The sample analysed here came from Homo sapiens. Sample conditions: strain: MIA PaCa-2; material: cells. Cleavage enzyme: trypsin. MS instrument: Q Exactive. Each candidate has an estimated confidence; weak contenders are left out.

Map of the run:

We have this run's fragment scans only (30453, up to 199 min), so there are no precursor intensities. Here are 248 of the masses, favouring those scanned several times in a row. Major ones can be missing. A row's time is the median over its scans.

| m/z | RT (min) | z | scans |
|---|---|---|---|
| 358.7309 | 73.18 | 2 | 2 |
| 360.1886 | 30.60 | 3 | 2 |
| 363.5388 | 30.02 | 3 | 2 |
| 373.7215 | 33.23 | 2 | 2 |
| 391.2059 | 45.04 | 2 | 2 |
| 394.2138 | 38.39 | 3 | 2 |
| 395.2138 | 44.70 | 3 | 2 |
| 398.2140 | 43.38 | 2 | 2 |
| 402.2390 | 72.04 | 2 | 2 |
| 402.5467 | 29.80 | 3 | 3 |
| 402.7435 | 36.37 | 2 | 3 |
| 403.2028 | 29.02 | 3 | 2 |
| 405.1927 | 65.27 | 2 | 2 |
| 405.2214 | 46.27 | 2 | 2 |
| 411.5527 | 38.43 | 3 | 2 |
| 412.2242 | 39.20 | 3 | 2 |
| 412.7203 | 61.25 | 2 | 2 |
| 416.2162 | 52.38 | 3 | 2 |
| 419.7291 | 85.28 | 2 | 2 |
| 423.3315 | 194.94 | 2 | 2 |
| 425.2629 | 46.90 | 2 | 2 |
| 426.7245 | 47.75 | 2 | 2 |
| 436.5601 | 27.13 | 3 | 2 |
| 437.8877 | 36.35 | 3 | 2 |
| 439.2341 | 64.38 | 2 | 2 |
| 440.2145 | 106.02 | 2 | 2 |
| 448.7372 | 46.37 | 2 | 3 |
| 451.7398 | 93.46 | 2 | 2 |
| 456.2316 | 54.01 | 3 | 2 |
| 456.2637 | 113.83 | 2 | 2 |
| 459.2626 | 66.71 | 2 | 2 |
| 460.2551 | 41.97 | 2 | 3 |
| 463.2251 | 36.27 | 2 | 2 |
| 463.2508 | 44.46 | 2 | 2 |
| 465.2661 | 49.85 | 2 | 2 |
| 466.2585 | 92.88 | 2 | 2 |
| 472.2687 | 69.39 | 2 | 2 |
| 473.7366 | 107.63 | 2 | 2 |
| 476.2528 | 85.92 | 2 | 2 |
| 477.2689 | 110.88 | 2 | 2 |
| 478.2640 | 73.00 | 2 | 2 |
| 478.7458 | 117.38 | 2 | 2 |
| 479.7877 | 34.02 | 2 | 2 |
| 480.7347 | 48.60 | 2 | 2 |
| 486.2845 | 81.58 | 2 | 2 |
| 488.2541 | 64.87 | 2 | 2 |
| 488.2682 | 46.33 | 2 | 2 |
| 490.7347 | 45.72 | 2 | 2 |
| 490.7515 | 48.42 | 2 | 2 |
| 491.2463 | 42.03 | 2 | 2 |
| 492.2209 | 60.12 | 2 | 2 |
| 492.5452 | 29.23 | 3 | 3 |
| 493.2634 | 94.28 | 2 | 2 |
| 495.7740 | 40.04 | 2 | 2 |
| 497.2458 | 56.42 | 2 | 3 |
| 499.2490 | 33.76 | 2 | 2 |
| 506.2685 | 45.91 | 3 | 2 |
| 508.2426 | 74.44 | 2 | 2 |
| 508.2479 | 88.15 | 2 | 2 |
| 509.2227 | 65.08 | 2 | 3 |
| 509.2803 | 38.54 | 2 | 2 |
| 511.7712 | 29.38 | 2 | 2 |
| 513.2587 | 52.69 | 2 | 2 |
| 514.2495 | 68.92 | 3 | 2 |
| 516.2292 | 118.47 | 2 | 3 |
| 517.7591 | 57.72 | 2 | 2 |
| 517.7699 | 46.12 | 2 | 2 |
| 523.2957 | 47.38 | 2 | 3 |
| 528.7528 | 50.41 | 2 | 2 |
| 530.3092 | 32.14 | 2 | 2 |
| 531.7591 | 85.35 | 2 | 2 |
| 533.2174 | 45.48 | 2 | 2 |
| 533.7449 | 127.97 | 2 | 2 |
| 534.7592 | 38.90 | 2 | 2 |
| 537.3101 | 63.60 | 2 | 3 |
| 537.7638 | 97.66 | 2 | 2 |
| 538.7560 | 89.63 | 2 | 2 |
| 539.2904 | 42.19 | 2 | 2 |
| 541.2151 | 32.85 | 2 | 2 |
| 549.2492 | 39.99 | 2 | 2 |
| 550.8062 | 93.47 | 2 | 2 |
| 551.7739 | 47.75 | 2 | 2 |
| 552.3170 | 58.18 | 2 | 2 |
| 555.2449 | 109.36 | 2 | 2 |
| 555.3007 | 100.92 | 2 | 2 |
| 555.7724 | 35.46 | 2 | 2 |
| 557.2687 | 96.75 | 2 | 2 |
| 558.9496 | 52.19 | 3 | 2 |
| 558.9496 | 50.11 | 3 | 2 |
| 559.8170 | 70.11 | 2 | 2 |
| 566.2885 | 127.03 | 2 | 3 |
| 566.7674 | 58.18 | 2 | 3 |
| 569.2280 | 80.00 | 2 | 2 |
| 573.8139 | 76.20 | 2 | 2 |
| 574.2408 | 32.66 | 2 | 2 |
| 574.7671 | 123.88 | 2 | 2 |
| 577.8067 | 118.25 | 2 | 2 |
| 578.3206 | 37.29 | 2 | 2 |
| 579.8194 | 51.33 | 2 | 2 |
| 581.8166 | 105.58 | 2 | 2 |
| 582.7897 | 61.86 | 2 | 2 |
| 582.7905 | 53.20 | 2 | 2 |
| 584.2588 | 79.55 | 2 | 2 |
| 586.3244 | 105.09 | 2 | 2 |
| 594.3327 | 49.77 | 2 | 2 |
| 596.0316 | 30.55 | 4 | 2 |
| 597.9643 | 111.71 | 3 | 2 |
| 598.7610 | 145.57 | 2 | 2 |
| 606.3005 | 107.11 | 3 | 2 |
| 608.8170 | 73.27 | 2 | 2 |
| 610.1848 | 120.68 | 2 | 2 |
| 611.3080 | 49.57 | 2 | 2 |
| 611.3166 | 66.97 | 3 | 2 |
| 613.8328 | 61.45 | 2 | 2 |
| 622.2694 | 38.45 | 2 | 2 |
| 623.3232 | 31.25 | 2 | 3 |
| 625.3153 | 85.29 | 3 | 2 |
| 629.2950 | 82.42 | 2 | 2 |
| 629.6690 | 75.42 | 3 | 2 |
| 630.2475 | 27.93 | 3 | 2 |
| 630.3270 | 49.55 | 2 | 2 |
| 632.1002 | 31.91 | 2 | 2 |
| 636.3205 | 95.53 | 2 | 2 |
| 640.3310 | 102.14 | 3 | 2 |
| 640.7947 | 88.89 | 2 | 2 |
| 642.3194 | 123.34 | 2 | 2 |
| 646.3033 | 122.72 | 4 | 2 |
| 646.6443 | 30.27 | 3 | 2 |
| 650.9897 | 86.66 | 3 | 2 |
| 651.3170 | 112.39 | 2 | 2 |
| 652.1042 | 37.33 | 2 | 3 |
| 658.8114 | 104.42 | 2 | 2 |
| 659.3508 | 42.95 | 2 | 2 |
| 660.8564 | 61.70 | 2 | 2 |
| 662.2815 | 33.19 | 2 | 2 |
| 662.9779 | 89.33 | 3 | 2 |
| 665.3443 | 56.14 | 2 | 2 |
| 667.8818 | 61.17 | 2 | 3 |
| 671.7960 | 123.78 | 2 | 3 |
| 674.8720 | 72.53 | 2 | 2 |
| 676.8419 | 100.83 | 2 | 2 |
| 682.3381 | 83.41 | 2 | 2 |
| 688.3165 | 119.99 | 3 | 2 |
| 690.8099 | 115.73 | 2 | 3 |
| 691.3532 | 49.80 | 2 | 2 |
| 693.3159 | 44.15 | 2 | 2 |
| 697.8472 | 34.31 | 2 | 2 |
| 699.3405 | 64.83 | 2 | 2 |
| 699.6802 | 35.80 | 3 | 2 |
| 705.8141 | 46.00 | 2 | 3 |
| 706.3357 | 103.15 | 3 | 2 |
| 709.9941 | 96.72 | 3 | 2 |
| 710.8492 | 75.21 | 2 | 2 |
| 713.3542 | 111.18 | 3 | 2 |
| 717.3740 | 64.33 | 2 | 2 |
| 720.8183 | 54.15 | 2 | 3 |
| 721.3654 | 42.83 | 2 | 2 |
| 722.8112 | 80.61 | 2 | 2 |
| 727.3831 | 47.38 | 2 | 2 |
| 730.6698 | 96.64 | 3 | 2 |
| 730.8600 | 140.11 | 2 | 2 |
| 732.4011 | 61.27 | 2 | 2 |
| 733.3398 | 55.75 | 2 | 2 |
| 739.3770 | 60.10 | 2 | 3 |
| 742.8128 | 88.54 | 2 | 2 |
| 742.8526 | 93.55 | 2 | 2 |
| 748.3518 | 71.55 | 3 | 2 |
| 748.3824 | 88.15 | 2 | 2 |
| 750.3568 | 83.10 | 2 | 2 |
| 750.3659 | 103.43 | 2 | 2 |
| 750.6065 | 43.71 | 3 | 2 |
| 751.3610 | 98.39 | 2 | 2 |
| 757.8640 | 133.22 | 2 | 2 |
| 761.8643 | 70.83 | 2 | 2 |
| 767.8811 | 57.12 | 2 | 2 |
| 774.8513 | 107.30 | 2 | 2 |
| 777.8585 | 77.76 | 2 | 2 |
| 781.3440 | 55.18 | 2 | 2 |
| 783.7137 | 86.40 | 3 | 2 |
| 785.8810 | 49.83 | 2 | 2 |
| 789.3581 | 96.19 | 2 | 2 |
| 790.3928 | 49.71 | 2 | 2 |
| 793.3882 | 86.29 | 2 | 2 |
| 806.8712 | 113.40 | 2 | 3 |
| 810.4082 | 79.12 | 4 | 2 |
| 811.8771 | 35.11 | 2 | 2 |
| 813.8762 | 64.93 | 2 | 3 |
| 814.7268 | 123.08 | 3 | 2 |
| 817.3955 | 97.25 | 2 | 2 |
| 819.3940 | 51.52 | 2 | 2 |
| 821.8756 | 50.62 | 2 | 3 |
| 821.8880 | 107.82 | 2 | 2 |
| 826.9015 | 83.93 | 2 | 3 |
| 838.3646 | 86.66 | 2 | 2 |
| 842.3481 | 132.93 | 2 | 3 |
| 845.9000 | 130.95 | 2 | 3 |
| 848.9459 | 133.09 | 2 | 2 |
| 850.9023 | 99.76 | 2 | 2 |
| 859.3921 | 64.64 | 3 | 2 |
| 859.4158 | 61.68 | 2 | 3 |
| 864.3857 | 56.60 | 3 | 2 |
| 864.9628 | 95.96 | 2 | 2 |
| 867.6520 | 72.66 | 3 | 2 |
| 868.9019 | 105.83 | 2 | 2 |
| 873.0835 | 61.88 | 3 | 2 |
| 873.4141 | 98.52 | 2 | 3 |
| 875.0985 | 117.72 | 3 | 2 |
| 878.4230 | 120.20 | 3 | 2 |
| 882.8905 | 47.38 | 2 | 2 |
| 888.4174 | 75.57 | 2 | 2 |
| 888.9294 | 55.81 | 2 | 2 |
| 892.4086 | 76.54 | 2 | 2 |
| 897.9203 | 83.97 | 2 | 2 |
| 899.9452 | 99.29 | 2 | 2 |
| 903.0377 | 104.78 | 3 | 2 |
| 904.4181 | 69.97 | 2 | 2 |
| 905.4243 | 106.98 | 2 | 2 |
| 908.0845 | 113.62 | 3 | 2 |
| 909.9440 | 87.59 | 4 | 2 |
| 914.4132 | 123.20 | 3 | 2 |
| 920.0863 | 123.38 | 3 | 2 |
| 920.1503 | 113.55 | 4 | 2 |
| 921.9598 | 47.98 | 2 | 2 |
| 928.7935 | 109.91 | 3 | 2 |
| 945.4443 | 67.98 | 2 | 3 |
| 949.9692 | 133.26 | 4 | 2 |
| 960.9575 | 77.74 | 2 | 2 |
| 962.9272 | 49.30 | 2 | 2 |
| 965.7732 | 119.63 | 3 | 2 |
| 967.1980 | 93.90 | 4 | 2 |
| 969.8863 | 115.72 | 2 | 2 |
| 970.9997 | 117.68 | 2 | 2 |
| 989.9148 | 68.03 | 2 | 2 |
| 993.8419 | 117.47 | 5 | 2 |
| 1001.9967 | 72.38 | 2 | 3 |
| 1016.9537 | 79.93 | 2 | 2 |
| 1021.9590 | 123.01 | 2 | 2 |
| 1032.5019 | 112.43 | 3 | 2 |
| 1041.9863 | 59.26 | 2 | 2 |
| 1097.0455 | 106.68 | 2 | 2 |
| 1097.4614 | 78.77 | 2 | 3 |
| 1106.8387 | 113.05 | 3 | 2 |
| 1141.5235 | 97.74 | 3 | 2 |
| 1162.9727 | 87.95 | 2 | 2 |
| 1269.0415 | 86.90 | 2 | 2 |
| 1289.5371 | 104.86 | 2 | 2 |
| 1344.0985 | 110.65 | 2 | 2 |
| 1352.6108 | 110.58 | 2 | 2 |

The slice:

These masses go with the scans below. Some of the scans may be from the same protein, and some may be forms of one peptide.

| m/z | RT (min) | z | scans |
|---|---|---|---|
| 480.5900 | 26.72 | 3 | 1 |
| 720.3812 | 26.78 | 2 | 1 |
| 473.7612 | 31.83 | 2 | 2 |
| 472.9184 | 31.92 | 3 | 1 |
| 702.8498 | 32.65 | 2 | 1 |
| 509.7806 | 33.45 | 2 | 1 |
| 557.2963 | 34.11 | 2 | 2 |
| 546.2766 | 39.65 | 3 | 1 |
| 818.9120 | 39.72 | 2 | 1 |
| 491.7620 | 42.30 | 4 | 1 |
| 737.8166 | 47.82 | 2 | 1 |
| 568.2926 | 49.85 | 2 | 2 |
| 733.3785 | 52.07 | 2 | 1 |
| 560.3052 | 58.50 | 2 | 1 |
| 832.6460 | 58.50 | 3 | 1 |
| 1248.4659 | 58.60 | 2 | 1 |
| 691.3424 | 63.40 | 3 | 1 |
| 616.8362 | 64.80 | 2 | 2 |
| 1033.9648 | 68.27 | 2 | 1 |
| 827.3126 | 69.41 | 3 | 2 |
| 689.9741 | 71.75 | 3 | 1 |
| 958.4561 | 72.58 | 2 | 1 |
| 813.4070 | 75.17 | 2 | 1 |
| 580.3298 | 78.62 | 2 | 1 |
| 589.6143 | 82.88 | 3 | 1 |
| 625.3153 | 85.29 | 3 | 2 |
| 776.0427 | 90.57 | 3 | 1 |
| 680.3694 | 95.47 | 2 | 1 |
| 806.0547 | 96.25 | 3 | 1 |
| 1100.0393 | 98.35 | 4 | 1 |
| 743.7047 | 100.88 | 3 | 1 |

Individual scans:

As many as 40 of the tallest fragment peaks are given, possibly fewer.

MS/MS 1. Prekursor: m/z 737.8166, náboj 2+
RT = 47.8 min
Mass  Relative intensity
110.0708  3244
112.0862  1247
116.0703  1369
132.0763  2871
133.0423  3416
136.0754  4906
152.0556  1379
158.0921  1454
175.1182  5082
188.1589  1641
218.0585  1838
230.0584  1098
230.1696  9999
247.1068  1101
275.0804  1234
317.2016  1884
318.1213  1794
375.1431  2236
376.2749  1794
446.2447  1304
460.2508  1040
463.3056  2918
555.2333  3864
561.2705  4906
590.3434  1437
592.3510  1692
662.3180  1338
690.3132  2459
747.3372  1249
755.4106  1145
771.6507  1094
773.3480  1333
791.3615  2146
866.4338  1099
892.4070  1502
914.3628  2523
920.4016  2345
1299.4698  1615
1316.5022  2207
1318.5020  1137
Assignment: (+229.16)-SEDETEYGC(+57.02)R, probability 0.99
Source protein: Ceramide transfer protein (CERT1, Q9Y5P4)
Marked peaks:
- cleaved tag, 230.1696
- y1, 175.1182
- imm Y, 136.0754
- b3, 561.2705
- y4, 555.2333
- imm C(cam), 133.0423
- y7, 914.3628
- b4, 690.3132
- b6, 920.4016
- y3-NH3, 375.1431
- b5, 791.3615
- b1, 317.2016
- GC(+57.02) internal, 218.0585
- y2-NH3, 318.1213
- a6, 892.4070
- y1-NH3, 158.0921
- a4, 662.3180
- b5-H2O, 773.3480
- b2, 446.2447
- imm R-NH3, 112.0862

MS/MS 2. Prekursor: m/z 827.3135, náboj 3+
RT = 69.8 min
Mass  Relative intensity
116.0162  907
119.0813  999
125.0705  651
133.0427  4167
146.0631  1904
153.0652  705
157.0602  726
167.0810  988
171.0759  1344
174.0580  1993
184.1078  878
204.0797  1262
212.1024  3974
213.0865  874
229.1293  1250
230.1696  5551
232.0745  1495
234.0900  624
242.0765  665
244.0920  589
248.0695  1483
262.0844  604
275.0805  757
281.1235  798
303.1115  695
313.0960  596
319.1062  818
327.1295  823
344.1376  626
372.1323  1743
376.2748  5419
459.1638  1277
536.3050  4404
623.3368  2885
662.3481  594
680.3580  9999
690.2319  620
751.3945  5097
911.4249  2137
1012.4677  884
Assignment: (+42.01)-MDPNC(+57.02)SC(+57.02)AAGDSC(+57.02)TC(+57.02)AGSC(+57.02)K(+229.16), probability 0.90
Source protein: Metallothionein-2 (MT2A, P02795)
Marked peaks:
- y4, 680.3580
- cleaved tag, 230.1696
- y1, 376.2748
- y5, 751.3945
- y2, 536.3050
- imm C(cam), 133.0427
- PN internal, 212.1024
- y3, 623.3368
- y6, 911.4249
- b1, 174.0580
- a1, 146.0631
- PNC(+57.02) internal, 372.1323
- C(+57.02)A internal, 232.0745
- C(+57.02)S internal, 248.0695
- PNC(+57.02)S internal, 459.1638
- C(+57.02)A-CO internal, 204.0797
- y7, 1012.4677
- PN-CO internal, 184.1078
- DP internal, 213.0865
- DPN internal, 327.1295
- SC(+57.02)A internal, 319.1062
- NC(+57.02) internal, 275.0805
- C(+57.02)AA internal, 303.1115
- C(+57.02)T-CO internal, 234.0900
- PNC(+57.02)SC(+57.02)A internal, 690.2319
- C(+57.02)T internal, 262.0844
- y4-H2O, 662.3481
- AGD internal, 244.0920

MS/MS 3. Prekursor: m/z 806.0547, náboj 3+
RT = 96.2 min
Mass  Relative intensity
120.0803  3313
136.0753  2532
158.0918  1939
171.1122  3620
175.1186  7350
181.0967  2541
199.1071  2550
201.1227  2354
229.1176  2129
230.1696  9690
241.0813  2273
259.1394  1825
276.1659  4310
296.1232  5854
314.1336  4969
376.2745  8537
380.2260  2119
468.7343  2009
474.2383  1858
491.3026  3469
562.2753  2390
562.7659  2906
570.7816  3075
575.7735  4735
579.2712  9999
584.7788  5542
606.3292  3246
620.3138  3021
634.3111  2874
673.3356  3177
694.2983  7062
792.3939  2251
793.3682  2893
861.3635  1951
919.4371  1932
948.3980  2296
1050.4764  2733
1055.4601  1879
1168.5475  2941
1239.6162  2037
Assignment: (+229.16)-YREEEMTVVEEADDDK(+229.16), probability 0.99
Source protein: Beta-catenin-like protein 1 (CTNNBL1, Q8WYA6)
Marked peaks:
- cleaved tag, 230.1696
- y1, 376.2745
- b7++, 584.7788
- b7-H2O++, 575.7735
- y2, 491.3026
- y3, 606.3292
- b7, 1168.5475
- b8++, 634.3111
- y7, 1050.4764
- imm Y, 136.0753
- y5, 792.3939
- b5++, 468.7343
- b5-NH3, 919.4371

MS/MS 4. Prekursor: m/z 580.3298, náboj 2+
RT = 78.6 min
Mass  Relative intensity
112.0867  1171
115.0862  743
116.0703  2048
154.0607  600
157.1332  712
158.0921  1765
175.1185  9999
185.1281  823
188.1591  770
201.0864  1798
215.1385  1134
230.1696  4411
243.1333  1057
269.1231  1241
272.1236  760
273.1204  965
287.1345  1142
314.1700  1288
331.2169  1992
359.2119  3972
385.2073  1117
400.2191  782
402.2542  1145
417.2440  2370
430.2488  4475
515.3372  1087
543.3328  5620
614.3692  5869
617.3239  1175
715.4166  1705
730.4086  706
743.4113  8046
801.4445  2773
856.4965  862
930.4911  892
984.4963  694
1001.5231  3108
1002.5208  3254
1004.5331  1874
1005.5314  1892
Assignment: (+229.16)-EAIAELER, probability 0.99
Source protein: Plectin (PLEC, Q15149)
Marked peaks:
- y1, 175.1185
- b5, 743.4113
- b4, 614.3692
- b3, 543.3328
- b2, 430.2488
- cleaved tag, 230.1696
- b1, 359.2119
- y7, 801.4445
- y3, 417.2440
- a1, 331.2169
- AE internal, 201.0864
- y1-NH3, 158.0921
- a5, 715.4166
- IAE internal, 314.1700
- y5, 617.3239
- imm R-NH3, 112.0867
- a2, 402.2542
- y2-NH3, 287.1345
- EL-CO internal, 215.1385
- AIAE internal, 385.2073
- a3, 515.3372
- EL internal, 243.1333
- b6, 856.4965
- AI internal, 185.1281
- y3-NH3, 400.2191
- AI-CO internal, 157.1332
- y6, 730.4086

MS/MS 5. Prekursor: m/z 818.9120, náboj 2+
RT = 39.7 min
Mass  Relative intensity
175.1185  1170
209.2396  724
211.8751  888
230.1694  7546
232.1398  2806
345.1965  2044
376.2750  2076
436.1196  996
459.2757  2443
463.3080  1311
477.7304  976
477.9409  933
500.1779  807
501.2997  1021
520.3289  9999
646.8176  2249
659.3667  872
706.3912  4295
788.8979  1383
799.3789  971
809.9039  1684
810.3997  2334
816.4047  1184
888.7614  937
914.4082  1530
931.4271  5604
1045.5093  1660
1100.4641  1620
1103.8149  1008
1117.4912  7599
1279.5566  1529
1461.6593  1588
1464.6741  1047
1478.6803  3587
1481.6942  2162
Assignment: (+229.16)-DRGEEDADGSK(+229.16), probability 0.99
Source protein: Eukaryotic translation initiation factor 4 gamma 1 (EIF4G1, Q04637)
Marked peaks:
- y3, 520.3289
- b8, 1117.4912
- cleaved tag, 230.1694
- b6, 931.4271
- y5, 706.3912
- prec-NH3++, 810.3997
- y10++, 646.8176
- y1, 376.2750
- b1, 345.1965
- prec-H2O++, 809.9039
- b8-NH3, 1100.4641
- b6-NH3, 914.4082
- y2, 463.3080
- b5, 816.4047
- b2, 501.2997
- b5-NH3, 799.3789

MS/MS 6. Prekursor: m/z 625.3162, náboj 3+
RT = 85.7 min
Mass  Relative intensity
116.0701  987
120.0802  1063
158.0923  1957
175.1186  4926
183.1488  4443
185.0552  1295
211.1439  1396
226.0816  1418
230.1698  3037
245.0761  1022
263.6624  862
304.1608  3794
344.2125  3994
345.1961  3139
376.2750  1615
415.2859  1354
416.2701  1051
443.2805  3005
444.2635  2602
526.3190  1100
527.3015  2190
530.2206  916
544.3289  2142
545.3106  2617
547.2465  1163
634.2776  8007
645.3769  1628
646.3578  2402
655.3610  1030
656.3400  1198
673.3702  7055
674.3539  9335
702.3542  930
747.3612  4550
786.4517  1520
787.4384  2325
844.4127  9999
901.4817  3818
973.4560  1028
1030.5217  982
Assignment: (+229.16)-NVTELN(+0.98)EPLSNEER, probability 0.90
Source protein: 14-3-3 protein gamma (YWHAG, P61981)
Marked peaks:
- y7, 844.4127
- y5, 634.2776
- b4, 673.3702
- y1, 175.1186
- y6, 747.3612
- PL-CO internal, 183.1488
- b1, 344.2125
- b6, 901.4817
- y2, 304.1608
- cleaved tag, 230.1698
- b2, 443.2805
- b3-NH3, 527.3015
- b3, 544.3289
- y1-NH3, 158.0923
- a4, 645.3769
- b5, 786.4517
- PL internal, 211.1439
- a2, 415.2859
- b4-NH3, 656.3400
- y4, 547.2465
- b3-H2O, 526.3190
- b4-H2O, 655.3610
- y8, 973.4560
- N(+0.98)E internal, 245.0761
- b7, 1030.5217
- y4-NH3, 530.2206

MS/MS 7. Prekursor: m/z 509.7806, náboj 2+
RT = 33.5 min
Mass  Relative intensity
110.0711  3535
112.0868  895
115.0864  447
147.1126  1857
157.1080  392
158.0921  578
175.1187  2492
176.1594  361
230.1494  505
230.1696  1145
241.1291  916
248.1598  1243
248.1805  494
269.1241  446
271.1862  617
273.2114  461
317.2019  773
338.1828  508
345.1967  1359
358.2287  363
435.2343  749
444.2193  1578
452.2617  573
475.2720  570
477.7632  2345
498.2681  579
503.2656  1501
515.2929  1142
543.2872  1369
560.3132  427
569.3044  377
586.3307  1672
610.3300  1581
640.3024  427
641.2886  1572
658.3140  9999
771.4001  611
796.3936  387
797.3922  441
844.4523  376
Assignment: unidentified

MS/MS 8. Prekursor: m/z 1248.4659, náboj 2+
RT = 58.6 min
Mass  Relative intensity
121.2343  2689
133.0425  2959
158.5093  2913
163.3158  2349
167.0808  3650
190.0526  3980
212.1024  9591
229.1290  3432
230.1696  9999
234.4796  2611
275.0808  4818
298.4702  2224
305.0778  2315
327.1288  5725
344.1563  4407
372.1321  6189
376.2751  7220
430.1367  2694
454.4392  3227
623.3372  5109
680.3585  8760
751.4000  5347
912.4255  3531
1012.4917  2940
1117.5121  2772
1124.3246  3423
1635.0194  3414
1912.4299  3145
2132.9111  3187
Relative to scan 2, this peptide measures about 16.00 Da heavier. Shared peaks include that scan's y1, y3, y4 and y5. Shifted by that mass: that scan's b1 to 190.0526.
Assignment: (+42.01)-M(+15.99)DPNC(+57.02)SC(+57.02)AAGDSC(+57.02)TC(+57.02)AGSC(+57.02)K(+229.16), probability 0.90
Source protein: Metallothionein-2 (MT2A, P02795)
Marked peaks:
- cleaved tag, 230.1696
- y4, 680.3585
- y1, 376.2751
- PNC(+57.02) internal, 372.1321
- DPN internal, 327.1288
- y5, 751.4000
- y3, 623.3372
- b1, 190.0526
- imm C(cam), 133.0425
- b2, 305.0778

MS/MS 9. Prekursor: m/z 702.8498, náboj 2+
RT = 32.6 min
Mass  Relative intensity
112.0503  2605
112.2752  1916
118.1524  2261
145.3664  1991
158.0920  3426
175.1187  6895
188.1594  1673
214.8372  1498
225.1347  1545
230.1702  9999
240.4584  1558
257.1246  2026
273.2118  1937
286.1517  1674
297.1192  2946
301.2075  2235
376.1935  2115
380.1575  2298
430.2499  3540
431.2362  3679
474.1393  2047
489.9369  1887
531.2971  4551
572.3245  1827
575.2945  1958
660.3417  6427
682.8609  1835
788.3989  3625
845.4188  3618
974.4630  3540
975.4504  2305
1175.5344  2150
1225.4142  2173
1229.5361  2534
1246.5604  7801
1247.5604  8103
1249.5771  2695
Assignment: (+229.16)-AETEQGEQQR, probability 0.99
Source protein: Plectin (PLEC, Q15149)
Marked peaks:
- cleaved tag, 230.1702
- y1, 175.1187
- b4, 660.3417
- b3, 531.2971
- y3, 431.2362
- b5, 788.3989
- b6, 845.4188
- b2, 430.2499
- b7, 974.4630
- y1-NH3, 158.0920
- y8, 975.4504
- b1, 301.2075
- QQ internal, 257.1246
- a1, 273.2118
- y2-NH3, 286.1517

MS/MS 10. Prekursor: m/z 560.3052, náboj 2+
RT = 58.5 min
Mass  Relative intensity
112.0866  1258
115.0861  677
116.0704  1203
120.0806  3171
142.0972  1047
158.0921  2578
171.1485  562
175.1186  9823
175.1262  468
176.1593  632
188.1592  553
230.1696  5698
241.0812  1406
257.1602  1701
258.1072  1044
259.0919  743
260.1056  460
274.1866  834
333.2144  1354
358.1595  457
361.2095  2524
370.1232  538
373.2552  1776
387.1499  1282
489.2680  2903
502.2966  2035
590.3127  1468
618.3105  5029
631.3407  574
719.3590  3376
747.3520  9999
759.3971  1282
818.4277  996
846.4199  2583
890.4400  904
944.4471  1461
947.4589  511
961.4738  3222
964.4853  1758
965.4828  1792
Assignment: (+229.16)-MQEEVVR, probability 0.99
Source protein: Plectin (PLEC, Q15149)
Marked peaks:
- b4, 747.3520
- y1, 175.1186
- cleaved tag, 230.1696
- b3, 618.3105
- a4, 719.3590
- b2, 489.2680
- b5, 846.4199
- y1-NH3, 158.0921
- b1, 361.2095
- y4, 502.2966
- y3, 373.2552
- y2-NH3, 257.1602
- a3, 590.3127
- EE-H2O internal, 241.0812
- a1, 333.2144
- QEE internal, 387.1499
- y6, 759.3971
- imm R-NH3, 112.0866
- QE internal, 258.1072
- a5, 818.4277
- y2, 274.1866
- EE internal, 259.0919
- y5, 631.3407
- EEV internal, 358.1595

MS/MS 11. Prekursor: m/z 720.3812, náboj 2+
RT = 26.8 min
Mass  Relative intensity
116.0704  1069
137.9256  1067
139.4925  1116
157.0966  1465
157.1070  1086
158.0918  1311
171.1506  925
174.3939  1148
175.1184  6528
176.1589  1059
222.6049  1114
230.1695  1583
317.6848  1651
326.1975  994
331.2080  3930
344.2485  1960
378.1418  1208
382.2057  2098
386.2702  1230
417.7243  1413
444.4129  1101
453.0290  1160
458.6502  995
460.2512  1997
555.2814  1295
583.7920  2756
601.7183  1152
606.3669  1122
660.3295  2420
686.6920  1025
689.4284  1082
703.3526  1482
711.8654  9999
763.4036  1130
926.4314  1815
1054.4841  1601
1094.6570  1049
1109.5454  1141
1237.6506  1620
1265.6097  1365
Assignment: (+229.16)-RQHEAEEGVR, probability 0.99
Source protein: Plectin (PLEC, Q15149)
Marked peaks:
- prec-NH3++, 711.8654
- y1, 175.1184
- y3, 331.2080
- b8++, 583.7920
- y6, 660.3295
- y4, 460.2512
- y8, 926.4314
- y9, 1054.4841
- cleaved tag, 230.1695
- GV internal, 157.0966
- b5-NH3++, 417.7243
- y1-NH3, 158.0918
- b7++, 555.2814
- b1, 386.2702
- b7, 1109.5454
- b4-NH3, 763.4036
- y1-H2O, 157.1070

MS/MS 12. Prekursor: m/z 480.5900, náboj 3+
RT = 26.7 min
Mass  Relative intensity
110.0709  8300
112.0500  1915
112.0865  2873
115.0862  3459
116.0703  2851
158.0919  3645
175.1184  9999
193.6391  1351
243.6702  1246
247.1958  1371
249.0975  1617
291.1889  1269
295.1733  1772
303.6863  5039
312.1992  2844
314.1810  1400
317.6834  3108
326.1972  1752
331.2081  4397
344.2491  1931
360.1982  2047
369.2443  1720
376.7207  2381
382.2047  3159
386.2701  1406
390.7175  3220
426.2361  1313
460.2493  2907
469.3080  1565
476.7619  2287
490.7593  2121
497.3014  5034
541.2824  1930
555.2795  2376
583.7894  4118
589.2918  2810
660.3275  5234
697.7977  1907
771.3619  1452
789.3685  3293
The same neutral mass as scan 11, in a different charge state and at about the same time. Shared peaks include scan 11's b1, b7++, b8++, y1, y3, y4 and y6.
Assignment: (+229.16)-RQHEAEEGVR, probability 0.99
Source protein: Plectin (PLEC, Q15149)
Marked peaks:
- y1, 175.1184
- imm H, 110.0709
- y6, 660.3275
- b2-NH3, 497.3014
- y3, 331.2081
- b8++, 583.7894
- y1-NH3, 158.0919
- y7, 789.3685
- b4++, 390.7175
- b4-NH3++, 382.2047
- b3-NH3++, 317.6834
- y4, 460.2493
- imm R-NH3, 112.0865
- y5, 589.2918
- b7++, 555.2795
- b6++, 490.7593
- b3++, 326.1972
- y7-H2O, 771.3619
- b1, 386.2701
- y3-NH3, 314.1810
- b1++, 193.6391
- b5++, 426.2361

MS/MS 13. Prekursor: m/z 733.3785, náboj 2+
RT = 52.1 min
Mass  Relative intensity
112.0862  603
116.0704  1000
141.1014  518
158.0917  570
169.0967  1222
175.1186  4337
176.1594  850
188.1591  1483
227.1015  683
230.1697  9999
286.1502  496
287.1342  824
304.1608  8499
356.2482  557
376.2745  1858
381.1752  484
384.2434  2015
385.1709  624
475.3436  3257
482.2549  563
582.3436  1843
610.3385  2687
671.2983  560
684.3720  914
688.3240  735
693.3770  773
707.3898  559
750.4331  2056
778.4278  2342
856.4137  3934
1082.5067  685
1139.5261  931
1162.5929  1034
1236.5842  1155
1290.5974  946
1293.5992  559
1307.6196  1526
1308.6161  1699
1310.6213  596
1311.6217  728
Assignment: (+229.16)-PGPEPAPATDER, probability 0.99
Source protein: Plectin (PLEC, Q15149)
Marked peaks:
- cleaved tag, 230.1697
- y2, 304.1608
- y1, 175.1186
- y8, 856.4137
- b4, 610.3385
- b6, 778.4278
- a6, 750.4331
- b2, 384.2434
- a4, 582.3436
- PA internal, 169.0967
- b10, 1162.5929
- y11, 1139.5261
- y2-NH3, 287.1342
- y6, 688.3240
- y10, 1082.5067
- PE internal, 227.1015
- PATD internal, 385.1709
- imm R-NH3, 112.0862
- y1-NH3, 158.0917
- y6-NH3, 671.2983
- b5, 707.3898
- a2, 356.2482
- PA-CO internal, 141.1014
- y2-H2O, 286.1502
- GPEP internal, 381.1752

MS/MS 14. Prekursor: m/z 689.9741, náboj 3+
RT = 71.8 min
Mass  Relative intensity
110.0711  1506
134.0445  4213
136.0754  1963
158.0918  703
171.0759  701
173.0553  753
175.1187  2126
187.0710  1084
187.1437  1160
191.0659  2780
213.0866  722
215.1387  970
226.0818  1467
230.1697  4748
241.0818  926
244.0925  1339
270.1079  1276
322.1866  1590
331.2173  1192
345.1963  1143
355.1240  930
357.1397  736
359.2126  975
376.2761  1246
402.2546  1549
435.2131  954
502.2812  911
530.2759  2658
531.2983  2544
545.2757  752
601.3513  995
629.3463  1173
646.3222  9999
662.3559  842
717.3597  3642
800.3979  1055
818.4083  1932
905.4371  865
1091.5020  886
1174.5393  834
Assignment: (+229.16)-TAEN(+0.98)ATSGETLEENEAGD, probability 0.99
Source protein: Proliferation-associated protein 2G4 (PA2G4, Q9UQ80)
Marked peaks:
- b4, 646.3222
- cleaved tag, 230.1697
- y1, 134.0445
- b5, 717.3597
- y2, 191.0659
- b3, 531.2983
- b6, 818.4083
- b2, 402.2546
- y3-H2O, 244.0925
- b1, 331.2173
- TL-CO internal, 187.1437
- N(+0.98)A internal, 187.0710
- b6-H2O, 800.3979
- TL internal, 215.1387
- b9, 1091.5020
- b7, 905.4371
- b10-H2O, 1174.5393
- y2-H2O, 173.0553

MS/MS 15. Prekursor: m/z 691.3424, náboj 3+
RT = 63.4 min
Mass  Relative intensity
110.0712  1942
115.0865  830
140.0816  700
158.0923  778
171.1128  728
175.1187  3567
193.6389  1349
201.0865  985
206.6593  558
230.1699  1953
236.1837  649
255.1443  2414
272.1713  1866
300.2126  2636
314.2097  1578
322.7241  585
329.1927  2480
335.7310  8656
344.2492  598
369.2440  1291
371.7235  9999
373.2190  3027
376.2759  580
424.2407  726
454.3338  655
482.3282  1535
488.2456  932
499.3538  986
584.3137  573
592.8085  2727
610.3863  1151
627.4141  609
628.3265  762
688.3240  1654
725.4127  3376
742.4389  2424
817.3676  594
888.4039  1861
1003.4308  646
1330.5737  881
Assignment: (+229.16)-RIQDPTEDAEAEDTPR, probability 0.99
Source protein: Histone-lysine N-methyltransferase NSD2 (NSD2, O96028)
Marked peaks:
- b4++, 371.7235
- y1, 175.1187
- b4-NH3, 725.4127
- y3, 373.2190
- b8++, 592.8085
- b4, 742.4389
- y2-NH3, 255.1443
- cleaved tag, 230.1699
- y2, 272.1713
- y8, 888.4039
- y6, 688.3240
- b3++, 314.2097
- b2-NH3, 482.3282
- b1++, 193.6389
- b3-NH3, 610.3863
- b2, 499.3538
- AE internal, 201.0865
- y4, 488.2456
- y12, 1330.5737
- y1-NH3, 158.0923
- b9++, 628.3265
- y9, 1003.4308
- b3, 627.4141
- y7, 817.3676

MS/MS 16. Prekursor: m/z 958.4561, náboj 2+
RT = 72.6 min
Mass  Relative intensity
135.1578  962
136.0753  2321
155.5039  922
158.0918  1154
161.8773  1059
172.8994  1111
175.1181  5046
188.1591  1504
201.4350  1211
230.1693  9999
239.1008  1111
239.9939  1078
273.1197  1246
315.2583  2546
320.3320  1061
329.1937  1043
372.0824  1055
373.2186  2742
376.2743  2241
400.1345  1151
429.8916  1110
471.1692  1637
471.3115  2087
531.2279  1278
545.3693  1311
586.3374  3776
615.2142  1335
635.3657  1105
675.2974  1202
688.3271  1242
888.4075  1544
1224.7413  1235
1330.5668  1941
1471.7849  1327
Against scan 15, the neutral mass is about 156.11 Da lighter. Recurring here: scan 15's y1, y3, y6, y8 and y12. Moved by the same mass: scan 15's b3 to 471.3115 (b2 here), b4 to 586.3374 (b3 here).
Assignment: (+229.16)-IQDPTEDAEAEDTPR, probability 0.80
Source protein: Histone-lysine N-methyltransferase NSD2 (NSD2, O96028), if the peptide is right
Marked peaks:
- cleaved tag, 230.1693
- y1, 175.1181
- b3, 586.3374
- y3, 373.2186
- a1, 315.2583
- b2, 471.3115
- y12, 1330.5668
- y8, 888.4075
- y6, 688.3271
- y1-NH3, 158.0918

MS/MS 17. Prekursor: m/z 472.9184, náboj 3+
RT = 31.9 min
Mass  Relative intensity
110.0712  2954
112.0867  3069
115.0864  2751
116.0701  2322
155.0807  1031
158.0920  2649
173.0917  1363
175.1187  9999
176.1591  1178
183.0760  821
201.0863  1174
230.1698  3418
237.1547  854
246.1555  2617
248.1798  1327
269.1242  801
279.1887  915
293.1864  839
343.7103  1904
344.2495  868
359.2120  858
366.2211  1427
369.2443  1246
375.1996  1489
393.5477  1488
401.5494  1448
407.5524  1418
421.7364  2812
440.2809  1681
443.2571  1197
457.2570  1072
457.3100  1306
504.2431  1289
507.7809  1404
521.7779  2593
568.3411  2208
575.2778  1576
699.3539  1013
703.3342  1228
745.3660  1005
Assignment: (+229.16)-RAQQ(+0.98)QAEAER, probability 0.85 / (+229.16)-RAQQQ(+0.98)AEAER, probability 0.10
Positional isomers that this scan does not fully resolve.
Source protein: Plectin (PLEC, Q15149)
Marked peaks, taking the likeliest candidate:
- y1, 175.1187
- cleaved tag, 230.1698
- imm R-NH3, 112.0867
- b5++, 421.7364
- y1-NH3, 158.0920
- b7++, 521.7779
- b3-NH3, 568.3411
- b2-NH3, 440.2809
- y5, 575.2778
- y3, 375.1996
- AE-CO internal, 173.0917
- b2, 457.3100
- y4, 504.2431
- y6, 703.3342
- AE internal, 201.0863
- b6++, 457.2570
- b3++, 293.1864
- AE-H2O internal, 183.0760

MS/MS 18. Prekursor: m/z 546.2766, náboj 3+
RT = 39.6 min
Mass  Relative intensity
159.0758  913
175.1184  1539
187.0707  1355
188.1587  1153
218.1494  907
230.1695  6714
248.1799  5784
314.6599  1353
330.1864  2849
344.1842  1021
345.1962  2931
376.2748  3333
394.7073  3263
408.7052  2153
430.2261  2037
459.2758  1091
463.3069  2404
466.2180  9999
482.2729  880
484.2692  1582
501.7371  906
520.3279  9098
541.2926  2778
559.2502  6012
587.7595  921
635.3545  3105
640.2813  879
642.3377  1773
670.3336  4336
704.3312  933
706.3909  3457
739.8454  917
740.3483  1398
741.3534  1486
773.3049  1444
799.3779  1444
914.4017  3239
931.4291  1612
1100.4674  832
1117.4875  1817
Same neutral mass as scan 5, at another charge and at about the same time. The peaks in common include scan 5's b1, b6, b8, y1, y2, y3 and y5.
Assignment: (+229.16)-DRGEEDADGSK(+229.16), probability 0.99
Source protein: Eukaryotic translation initiation factor 4 gamma 1 (EIF4G1, Q04637)
Marked peaks:
- b6++, 466.2180
- y3, 520.3279
- cleaved tag, 230.1695
- b8++, 559.2502
- b4-NH3, 670.3336
- y5, 706.3909
- y1, 376.2748
- b6-NH3, 914.4017
- y4, 635.3545
- b1, 345.1962
- b3-NH3, 541.2926
- y2, 463.3069
- b5++, 408.7052
- b8, 1117.4875
- b6, 931.4291
- b2-NH3, 484.2692
- b5-NH3, 799.3779
- GE internal, 187.0707
- b4++, 344.1842
- b9++, 587.7595
- GE-CO internal, 159.0758
- b7++, 501.7371
- b8-NH3, 1100.4674

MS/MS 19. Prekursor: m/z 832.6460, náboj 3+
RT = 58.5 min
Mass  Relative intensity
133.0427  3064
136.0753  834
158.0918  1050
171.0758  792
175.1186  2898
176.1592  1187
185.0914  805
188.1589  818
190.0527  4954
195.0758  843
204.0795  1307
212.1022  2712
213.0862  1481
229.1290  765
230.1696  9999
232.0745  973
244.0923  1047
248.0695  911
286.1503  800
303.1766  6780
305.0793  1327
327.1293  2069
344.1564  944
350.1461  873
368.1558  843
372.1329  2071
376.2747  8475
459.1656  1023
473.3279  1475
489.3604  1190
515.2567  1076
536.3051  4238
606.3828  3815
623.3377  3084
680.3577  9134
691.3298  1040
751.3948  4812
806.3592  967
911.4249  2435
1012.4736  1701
The same neutral mass as scan 8, at another charge and at about the same time. Recurring here: scan 8's b1, b2, y1, y3, y4 and y5.
Assignment: (+42.01)-M(+15.99)DPNC(+57.02)SC(+57.02)AAGDSC(+57.02)TC(+57.02)AGSC(+57.02)K(+229.16), probability 0.90
Source protein: Metallothionein-2 (MT2A, P02795)
Marked peaks:
- cleaved tag, 230.1696
- y4, 680.3577
- y1, 376.2747
- b1, 190.0527
- y5, 751.3948
- y2, 536.3051
- y3, 623.3377
- imm C(cam), 133.0427
- PN internal, 212.1022
- y6, 911.4249
- PNC(+57.02) internal, 372.1329
- DPN internal, 327.1293
- y7, 1012.4736
- DP internal, 213.0862
- b2, 305.0793
- C(+57.02)A-CO internal, 204.0795
- AGD internal, 244.0923
- PNC(+57.02)S internal, 459.1656
- C(+57.02)A internal, 232.0745
- C(+57.02)S internal, 248.0695
- DP-CO internal, 185.0914

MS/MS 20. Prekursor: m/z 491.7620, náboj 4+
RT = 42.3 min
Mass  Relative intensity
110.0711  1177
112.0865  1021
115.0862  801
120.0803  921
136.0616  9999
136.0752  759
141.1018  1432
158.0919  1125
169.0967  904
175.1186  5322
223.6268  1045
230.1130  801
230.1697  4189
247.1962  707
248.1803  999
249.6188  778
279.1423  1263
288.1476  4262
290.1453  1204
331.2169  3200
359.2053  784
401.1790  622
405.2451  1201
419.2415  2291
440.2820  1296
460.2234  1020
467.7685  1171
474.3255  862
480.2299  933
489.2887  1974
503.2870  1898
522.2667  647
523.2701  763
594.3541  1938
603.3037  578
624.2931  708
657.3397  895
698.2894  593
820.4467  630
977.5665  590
Assignment: (+229.16)-ARPGPEPAPATDERDR, probability 0.90
Source protein: Plectin (PLEC, Q15149)
Marked peaks:
- y1, 175.1186
- y4++, 288.1476
- cleaved tag, 230.1697
- b6++, 419.2415
- b4-NH3, 594.3541
- b8++, 503.2870
- b2-NH3, 440.2820
- y4-H2O++, 279.1423
- y2, 290.1453
- b7++, 467.7685
- y1-NH3, 158.0919
- y3++, 223.6268
- imm R-NH3, 112.0865
- y8++, 480.2299
- b6-NH3, 820.4467
- DER internal, 401.1790

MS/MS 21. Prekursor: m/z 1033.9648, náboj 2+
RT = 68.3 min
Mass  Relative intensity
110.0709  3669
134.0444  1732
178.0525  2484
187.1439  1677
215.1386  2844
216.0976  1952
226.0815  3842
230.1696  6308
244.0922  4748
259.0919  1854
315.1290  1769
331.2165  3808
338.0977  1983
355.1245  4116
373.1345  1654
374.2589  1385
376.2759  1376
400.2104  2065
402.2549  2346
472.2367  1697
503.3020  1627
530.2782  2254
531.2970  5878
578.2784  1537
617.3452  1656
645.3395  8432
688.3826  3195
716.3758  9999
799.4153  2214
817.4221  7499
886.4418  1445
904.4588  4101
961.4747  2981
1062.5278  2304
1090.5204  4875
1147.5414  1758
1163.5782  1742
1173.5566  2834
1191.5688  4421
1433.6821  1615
Compared with scan 14, the neutral mass is about 0.99 Da lighter. The peaks in common include that scan's b1, b2, b3 and y1. Shifted by that mass: that scan's b4 to 645.3395, b5 to 716.3758, b6 to 817.4221, b7 to 904.4588, b9 to 1090.5204.
Assignment: (+229.16)-TAENATSGETLEENEAGD, probability 0.99
Source protein: Proliferation-associated protein 2G4 (PA2G4, Q9UQ80)
Marked peaks:
- b5, 716.3758
- b4, 645.3395
- b6, 817.4221
- cleaved tag, 230.1696
- b3, 531.2970
- b9, 1090.5204
- y3-H2O, 244.0922
- b10, 1191.5688
- b7, 904.4588
- b1, 331.2165
- a5, 688.3826
- b8, 961.4747
- TL internal, 215.1386
- b10-H2O, 1173.5566
- b2, 402.2549
- a9, 1062.5278
- b6-H2O, 799.4153
- EE internal, 259.0919
- AEN internal, 315.1290
- a10, 1163.5782
- y1, 134.0444
- TL-CO internal, 187.1439
- a4, 617.3452
- y4-H2O, 373.1345
- a3, 503.3020
- b12, 1433.6821
- b7-H2O, 886.4418
- a2, 374.2589

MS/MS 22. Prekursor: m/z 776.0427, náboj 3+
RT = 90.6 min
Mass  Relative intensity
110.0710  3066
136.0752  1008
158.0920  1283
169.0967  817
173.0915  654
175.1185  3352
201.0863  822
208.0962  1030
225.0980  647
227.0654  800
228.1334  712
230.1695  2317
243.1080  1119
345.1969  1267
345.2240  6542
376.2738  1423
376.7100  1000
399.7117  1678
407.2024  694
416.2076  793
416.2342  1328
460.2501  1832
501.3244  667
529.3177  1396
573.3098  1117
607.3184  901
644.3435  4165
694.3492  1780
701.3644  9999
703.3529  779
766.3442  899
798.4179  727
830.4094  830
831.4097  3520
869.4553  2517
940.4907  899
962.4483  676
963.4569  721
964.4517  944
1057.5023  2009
Assignment: (+229.16)-DALDGPAAEAEPEHSFDGLR, probability 0.99
Source protein: Plectin (PLEC, Q15149)
Marked peaks:
- b5, 701.3644
- y3, 345.2240
- b4, 644.3435
- y7, 831.4097
- y1, 175.1185
- imm H, 110.0710
- b7, 869.4553
- cleaved tag, 230.1695
- y9, 1057.5023
- y4, 460.2501
- y6, 694.3492
- b3, 529.3177
- b2, 416.2342
- y1-NH3, 158.0920
- b1, 345.1969
- y5, 607.3184
- b8, 940.4907
- AE internal, 201.0863
- PA internal, 169.0967
- y7++, 416.2076
- b6, 798.4179
- y7-H2O++, 407.2024
- a3, 501.3244
- AE-CO internal, 173.0915
- HS internal, 225.0980

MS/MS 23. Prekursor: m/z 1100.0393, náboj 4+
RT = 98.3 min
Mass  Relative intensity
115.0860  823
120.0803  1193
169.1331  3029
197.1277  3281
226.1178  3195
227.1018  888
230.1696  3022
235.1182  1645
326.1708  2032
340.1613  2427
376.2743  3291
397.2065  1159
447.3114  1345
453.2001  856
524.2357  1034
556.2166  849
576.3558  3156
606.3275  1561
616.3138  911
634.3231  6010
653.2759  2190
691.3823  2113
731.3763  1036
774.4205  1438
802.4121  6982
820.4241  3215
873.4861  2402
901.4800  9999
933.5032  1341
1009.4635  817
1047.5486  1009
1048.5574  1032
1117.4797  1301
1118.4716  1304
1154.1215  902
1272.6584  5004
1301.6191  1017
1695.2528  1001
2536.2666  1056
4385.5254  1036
Assignment: (+229.16)-STSEPAVPPEEAEPHTEPEEQVPVEAEPQNIEDEAK(+229.16), probability 0.90
Source protein: Aspartyl/asparaginyl beta-hydroxylase (ASPH, Q12797)
Marked peaks:
- b7, 901.4800
- b6, 802.4121
- b4, 634.3231
- y9, 1272.6584
- y1, 376.2743
- VP internal, 197.1277
- y5, 820.4241
- PQ internal, 226.1178
- y3, 576.3558
- VP-CO internal, 169.1331
- cleaved tag, 230.1696
- PQN internal, 340.1613
- a7, 873.4861
- PPEEAE internal, 653.2759
- y4, 691.3823
- PVE internal, 326.1708
- PH internal, 235.1182
- a4, 606.3275
- a6, 774.4205
- y2, 447.3114
- y6, 933.5032
- EPAV internal, 397.2065
- b5, 731.3763
- PPEEA internal, 524.2357
- y7 iso1, 1048.5574
- y7, 1047.5486
- b4-H2O, 616.3138
- EP internal, 227.1018
- PPEE internal, 453.2001

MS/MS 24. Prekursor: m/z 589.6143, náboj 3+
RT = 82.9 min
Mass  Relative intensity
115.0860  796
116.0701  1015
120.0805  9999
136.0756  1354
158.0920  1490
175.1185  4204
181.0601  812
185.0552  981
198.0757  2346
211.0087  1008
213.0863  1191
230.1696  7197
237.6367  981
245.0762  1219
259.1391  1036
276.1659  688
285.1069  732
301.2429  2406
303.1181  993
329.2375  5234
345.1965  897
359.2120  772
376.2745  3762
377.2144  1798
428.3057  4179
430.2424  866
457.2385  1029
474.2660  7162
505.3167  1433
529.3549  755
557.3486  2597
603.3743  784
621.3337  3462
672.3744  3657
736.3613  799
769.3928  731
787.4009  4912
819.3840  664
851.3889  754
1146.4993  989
Assignment: (+229.16)-VVEDDEDDFPTTR, probability 0.99
Source protein: Ceramide transfer protein (CERT1, Q9Y5P4)
Marked peaks:
- imm F, 120.0805
- cleaved tag, 230.1696
- y4, 474.2660
- b1, 329.2375
- b5, 787.4009
- y1, 175.1185
- b2, 428.3057
- b4, 672.3744
- y5, 621.3337
- b3, 557.3486
- a1, 301.2429
- y3, 377.2144
- y1-NH3, 158.0920
- ED internal, 245.0762
- y2-NH3, 259.1391
- y4-NH3, 457.2385
- b8, 1146.4993
- y4++, 237.6367
- y6, 736.3613
- a3, 529.3549
- y7, 851.3889
- b5-H2O, 769.3928
- y2, 276.1659

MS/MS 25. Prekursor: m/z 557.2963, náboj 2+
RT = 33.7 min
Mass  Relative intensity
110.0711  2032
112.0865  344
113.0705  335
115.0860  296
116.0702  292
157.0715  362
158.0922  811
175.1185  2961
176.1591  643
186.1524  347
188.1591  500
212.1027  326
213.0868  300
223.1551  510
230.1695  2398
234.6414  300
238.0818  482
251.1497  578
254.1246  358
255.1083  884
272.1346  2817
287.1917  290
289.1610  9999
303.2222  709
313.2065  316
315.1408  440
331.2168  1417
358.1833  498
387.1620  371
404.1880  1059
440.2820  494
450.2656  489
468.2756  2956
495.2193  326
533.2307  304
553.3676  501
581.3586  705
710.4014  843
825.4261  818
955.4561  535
Assignment: unidentified

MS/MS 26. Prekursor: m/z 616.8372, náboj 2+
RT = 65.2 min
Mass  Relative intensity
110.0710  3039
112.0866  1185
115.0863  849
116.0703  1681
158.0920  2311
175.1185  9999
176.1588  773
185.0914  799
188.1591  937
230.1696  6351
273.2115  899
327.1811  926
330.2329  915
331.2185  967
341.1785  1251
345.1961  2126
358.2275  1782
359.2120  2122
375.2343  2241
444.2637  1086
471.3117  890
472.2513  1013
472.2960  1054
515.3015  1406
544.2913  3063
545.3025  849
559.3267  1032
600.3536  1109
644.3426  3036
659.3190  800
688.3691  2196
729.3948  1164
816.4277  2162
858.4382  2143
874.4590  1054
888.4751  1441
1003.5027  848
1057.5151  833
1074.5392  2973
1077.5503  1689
Assignment: (+229.16)-DVAEVDTVR, probability 0.99
Source protein: Plectin (PLEC, Q15149)
Marked peaks:
- y1, 175.1185
- cleaved tag, 230.1696
- b4, 644.3426
- y1-NH3, 158.0920
- y3, 375.2343
- b6, 858.4382
- b1, 345.1961
- y8, 888.4751
- b3, 515.3015
- imm R-NH3, 112.0866
- b2, 444.2637
- y4-H2O, 472.2513

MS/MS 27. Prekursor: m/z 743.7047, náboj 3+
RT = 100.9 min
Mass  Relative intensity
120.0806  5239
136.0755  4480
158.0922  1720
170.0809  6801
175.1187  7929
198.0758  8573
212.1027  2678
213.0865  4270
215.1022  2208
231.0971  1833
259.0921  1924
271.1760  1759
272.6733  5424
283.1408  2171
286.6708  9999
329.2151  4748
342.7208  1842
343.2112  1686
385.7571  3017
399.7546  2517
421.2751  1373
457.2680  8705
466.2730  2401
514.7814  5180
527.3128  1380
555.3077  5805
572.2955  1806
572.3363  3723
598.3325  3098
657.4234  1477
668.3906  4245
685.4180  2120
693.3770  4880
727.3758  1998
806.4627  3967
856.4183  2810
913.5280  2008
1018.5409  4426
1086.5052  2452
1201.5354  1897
Assignment: (+229.16)-RGEIIDN(+0.98)DTEEEFYLR, probability 0.90
Source protein: Beta-catenin-like protein 1 (CTNNBL1, Q8WYA6)
Marked peaks:
- b3++, 286.6708
- b6++, 457.2680
- y1, 175.1187
- b3-NH3, 555.3077
- imm F, 120.0806
- b7++, 514.7814
- imm Y, 136.0755
- TE-H2O internal, 213.0865
- b4-NH3, 668.3906
- b3, 572.3363
- y4, 598.3325
- y6, 856.4183
- b5++, 399.7546
- y8, 1086.5052
- b4, 685.4180
- b6, 913.5280
- y5, 727.3758
- EE internal, 259.0921
- y9, 1201.5354
- TE internal, 231.0971
- b8++, 572.2955
- y2-NH3, 271.1760
- y1-NH3, 158.0922
- b4++, 343.2112
- a4, 657.4234

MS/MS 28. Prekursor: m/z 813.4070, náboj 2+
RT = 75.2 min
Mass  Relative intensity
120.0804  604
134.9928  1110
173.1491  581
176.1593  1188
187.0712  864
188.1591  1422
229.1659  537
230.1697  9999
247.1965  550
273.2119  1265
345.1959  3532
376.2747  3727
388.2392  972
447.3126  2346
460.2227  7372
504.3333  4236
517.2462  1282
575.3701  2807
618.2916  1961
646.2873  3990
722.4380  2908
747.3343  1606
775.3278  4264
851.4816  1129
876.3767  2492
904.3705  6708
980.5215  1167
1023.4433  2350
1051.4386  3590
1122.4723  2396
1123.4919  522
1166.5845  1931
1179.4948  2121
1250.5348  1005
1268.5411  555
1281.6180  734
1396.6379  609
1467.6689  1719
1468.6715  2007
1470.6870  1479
Assignment: (+229.16)-DDGEEEFAGAK(+229.16), probability 0.99
Source protein: Cell cycle and apoptosis regulator protein 2 (CCAR2, Q8N163)
Marked peaks:
- cleaved tag, 230.1697
- b2, 460.2227
- b6, 904.3705
- b5, 775.3278
- y3, 504.3333
- b4, 646.2873
- y1, 376.2747
- b7, 1051.4386
- b1, 345.1959
- y5, 722.4380
- y4, 575.3701
- a6, 876.3767
- b8, 1122.4723
- a7, 1023.4433
- y2, 447.3126
- b9, 1179.4948
- a4, 618.2916
- y9, 1166.5845
- a5, 747.3343
- b3, 517.2462
- y7, 980.5215
- y6, 851.4816
- b10, 1250.5348
- GE internal, 187.0712
- y10, 1281.6180
- imm F, 120.0804

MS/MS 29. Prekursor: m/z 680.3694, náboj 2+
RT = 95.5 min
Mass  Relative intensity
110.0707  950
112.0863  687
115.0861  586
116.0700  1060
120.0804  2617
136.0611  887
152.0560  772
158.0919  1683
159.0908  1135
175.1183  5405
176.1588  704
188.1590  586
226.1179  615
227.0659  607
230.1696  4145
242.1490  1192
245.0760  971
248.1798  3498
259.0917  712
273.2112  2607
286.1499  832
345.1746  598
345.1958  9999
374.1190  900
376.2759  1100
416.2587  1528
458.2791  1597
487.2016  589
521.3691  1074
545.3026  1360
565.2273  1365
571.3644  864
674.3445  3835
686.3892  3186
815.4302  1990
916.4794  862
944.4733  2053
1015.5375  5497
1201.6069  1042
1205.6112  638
Assignment: (+229.16)-N(+0.98)LLDEELQR, probability 0.99
Source protein: Plectin (PLEC, Q15149)
Marked peaks:
- b1, 345.1958
- y8, 1015.5375
- y1, 175.1183
- cleaved tag, 230.1696
- y5, 674.3445
- b4, 686.3892
- b6, 944.4733
- b5, 815.4302
- y1-NH3, 158.0919
- b2, 458.2791
- y3, 416.2587
- y4, 545.3026
- LQ internal, 242.1490
- DE internal, 245.0760
- DEE internal, 374.1190
- b3, 571.3644
- a6, 916.4794
- y2-NH3, 286.1499
- EE internal, 259.0917
- imm R-NH3, 112.0863
- DE-H2O internal, 227.0659
- LDEE internal, 487.2016

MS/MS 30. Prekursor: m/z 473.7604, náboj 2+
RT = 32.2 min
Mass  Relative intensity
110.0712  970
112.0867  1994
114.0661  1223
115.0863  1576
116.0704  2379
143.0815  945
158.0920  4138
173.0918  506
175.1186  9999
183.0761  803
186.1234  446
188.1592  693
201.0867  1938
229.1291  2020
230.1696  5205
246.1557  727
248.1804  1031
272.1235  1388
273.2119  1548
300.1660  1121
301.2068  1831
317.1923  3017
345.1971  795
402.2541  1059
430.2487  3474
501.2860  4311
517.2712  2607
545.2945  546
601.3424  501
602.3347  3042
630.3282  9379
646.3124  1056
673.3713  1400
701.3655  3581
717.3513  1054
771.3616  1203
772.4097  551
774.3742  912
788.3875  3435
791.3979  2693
Assignment: (+229.16)-AEAEAAR, probability 0.99
Source protein: Plectin (PLEC, Q15149)
Marked peaks:
- y1, 175.1186
- b4, 630.3282
- cleaved tag, 230.1696
- b3, 501.2860
- y1-NH3, 158.0920
- b5, 701.3655
- b2, 430.2487
- a4, 602.3347
- y3, 317.1923
- y5, 517.2712
- y2-NH3, 229.1291
- imm R-NH3, 112.0867
- EA internal, 201.0867
- b1, 301.2068
- AA-CO internal, 115.0863
- a1, 273.2119
- a5, 673.3713
- AEA internal, 272.1235
- y3-NH3, 300.1660
- a2, 402.2541
- y6, 646.3124
- AA internal, 143.0815
- EA-H2O internal, 183.0761
- y2, 246.1557
- b6, 772.4097
- EA-CO internal, 173.0918

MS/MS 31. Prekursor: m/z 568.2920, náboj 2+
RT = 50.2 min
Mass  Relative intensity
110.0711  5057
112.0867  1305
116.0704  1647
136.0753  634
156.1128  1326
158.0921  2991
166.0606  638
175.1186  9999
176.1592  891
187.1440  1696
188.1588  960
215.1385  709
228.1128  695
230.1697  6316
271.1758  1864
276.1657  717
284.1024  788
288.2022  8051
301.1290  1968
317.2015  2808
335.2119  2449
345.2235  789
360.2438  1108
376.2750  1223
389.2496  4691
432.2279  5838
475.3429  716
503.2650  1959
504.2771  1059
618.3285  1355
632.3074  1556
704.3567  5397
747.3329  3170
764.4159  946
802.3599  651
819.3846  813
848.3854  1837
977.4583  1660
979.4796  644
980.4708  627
Assignment: (+229.16)-SN(+0.98)AEDTLR, probability 0.99
Source protein: Plectin (PLEC, Q15149)
Marked peaks:
- y1, 175.1186
- y2, 288.2022
- cleaved tag, 230.1697
- b2, 432.2279
- y6, 704.3567
- y3, 389.2496
- b5, 747.3329
- y1-NH3, 158.0921
- b1, 317.2015
- b3, 503.2650
- y2-NH3, 271.1758
- b6, 848.3854
- TL-CO internal, 187.1440
- b4, 632.3074
- imm R-NH3, 112.0867
- y4, 504.2771
- y7, 819.3846
- TL internal, 215.1385
- y7-NH3, 802.3599

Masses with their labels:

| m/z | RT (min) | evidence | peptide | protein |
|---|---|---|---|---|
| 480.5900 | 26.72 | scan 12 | (+229.16)-RQHEAEEGVR | PLEC |
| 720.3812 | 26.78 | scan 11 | (+229.16)-RQHEAEEGVR | PLEC |
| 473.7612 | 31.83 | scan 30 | (+229.16)-AEAEAAR | PLEC |
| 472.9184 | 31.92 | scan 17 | (+229.16)-RAQQ(+0.98)QAEAER (site uncertain) | PLEC |
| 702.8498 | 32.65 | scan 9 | (+229.16)-AETEQGEQQR | PLEC |
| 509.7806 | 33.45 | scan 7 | unlabelled | - |
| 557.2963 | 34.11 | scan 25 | unlabelled | - |
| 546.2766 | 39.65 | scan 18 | (+229.16)-DRGEEDADGSK(+229.16) | EIF4G1 |
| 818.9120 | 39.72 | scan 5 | (+229.16)-DRGEEDADGSK(+229.16) | EIF4G1 |
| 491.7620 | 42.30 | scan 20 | (+229.16)-ARPGPEPAPATDERDR | PLEC |
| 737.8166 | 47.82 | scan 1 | (+229.16)-SEDETEYGC(+57.02)R | CERT1 |
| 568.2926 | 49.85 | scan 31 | (+229.16)-SN(+0.98)AEDTLR | PLEC |
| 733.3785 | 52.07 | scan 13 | (+229.16)-PGPEPAPATDER | PLEC |
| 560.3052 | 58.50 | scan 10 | (+229.16)-MQEEVVR | PLEC |
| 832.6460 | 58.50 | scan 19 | (+42.01)-M(+15.99)DPNC(+57.02)SC(+57.02)AAGDSC(+57.02)TC(+57.02)AGSC(+57.02)K(+229.16) | MT2A |
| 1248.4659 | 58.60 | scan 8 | (+42.01)-M(+15.99)DPNC(+57.02)SC(+57.02)AAGDSC(+57.02)TC(+57.02)AGSC(+57.02)K(+229.16) | MT2A |
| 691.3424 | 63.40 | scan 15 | (+229.16)-RIQDPTEDAEAEDTPR | NSD2 |
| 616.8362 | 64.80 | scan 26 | (+229.16)-DVAEVDTVR | PLEC |
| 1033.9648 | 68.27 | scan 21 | (+229.16)-TAENATSGETLEENEAGD | PA2G4 |
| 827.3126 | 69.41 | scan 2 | (+42.01)-MDPNC(+57.02)SC(+57.02)AAGDSC(+57.02)TC(+57.02)AGSC(+57.02)K(+229.16) | MT2A |
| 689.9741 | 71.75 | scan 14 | (+229.16)-TAEN(+0.98)ATSGETLEENEAGD | PA2G4 |
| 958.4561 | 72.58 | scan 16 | (+229.16)-IQDPTEDAEAEDTPR (uncertain) | NSD2, if the peptide is right |
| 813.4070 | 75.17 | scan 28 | (+229.16)-DDGEEEFAGAK(+229.16) | CCAR2 |
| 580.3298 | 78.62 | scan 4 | (+229.16)-EAIAELER | PLEC |
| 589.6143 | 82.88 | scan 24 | (+229.16)-VVEDDEDDFPTTR | CERT1 |
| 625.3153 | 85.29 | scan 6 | (+229.16)-NVTELN(+0.98)EPLSNEER | YWHAG |
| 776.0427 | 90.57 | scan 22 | (+229.16)-DALDGPAAEAEPEHSFDGLR | PLEC |
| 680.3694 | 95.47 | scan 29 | (+229.16)-N(+0.98)LLDEELQR | PLEC |
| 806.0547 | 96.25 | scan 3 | (+229.16)-YREEEMTVVEEADDDK(+229.16) | CTNNBL1 |
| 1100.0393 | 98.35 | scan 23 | (+229.16)-STSEPAVPPEEAEPHTEPEEQVPVEAEPQNIEDEAK(+229.16) | ASPH |
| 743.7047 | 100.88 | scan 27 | (+229.16)-RGEIIDN(+0.98)DTEEEFYLR | CTNNBL1 |

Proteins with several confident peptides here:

- Scans 1 and 24: 2 peptides of Ceramide transfer protein (CERT1, Q9Y5P4). These scans cover residues 57-66 and 199-211 of its 624 residues.
- Scans 3 and 27: 2 peptides of Beta-catenin-like protein 1 (CTNNBL1, Q8WYA6). These scans cover residues 41-56 and 469-484 of its 563 residues.
- Scans 4, 9, 10, 11, 12, 13, 17, 20, 22, 26, 29, 30 and 31: 12 peptides of Plectin (PLEC, Q15149). These scans cover residues 164-179, 1534-1540, 1660-1666, 1750-1759, 1857-1866, 2090-2097, 2340-2348, 2587-2594, 2695-2704, 2768-2787 and 3146-3154 of its 4684 residues.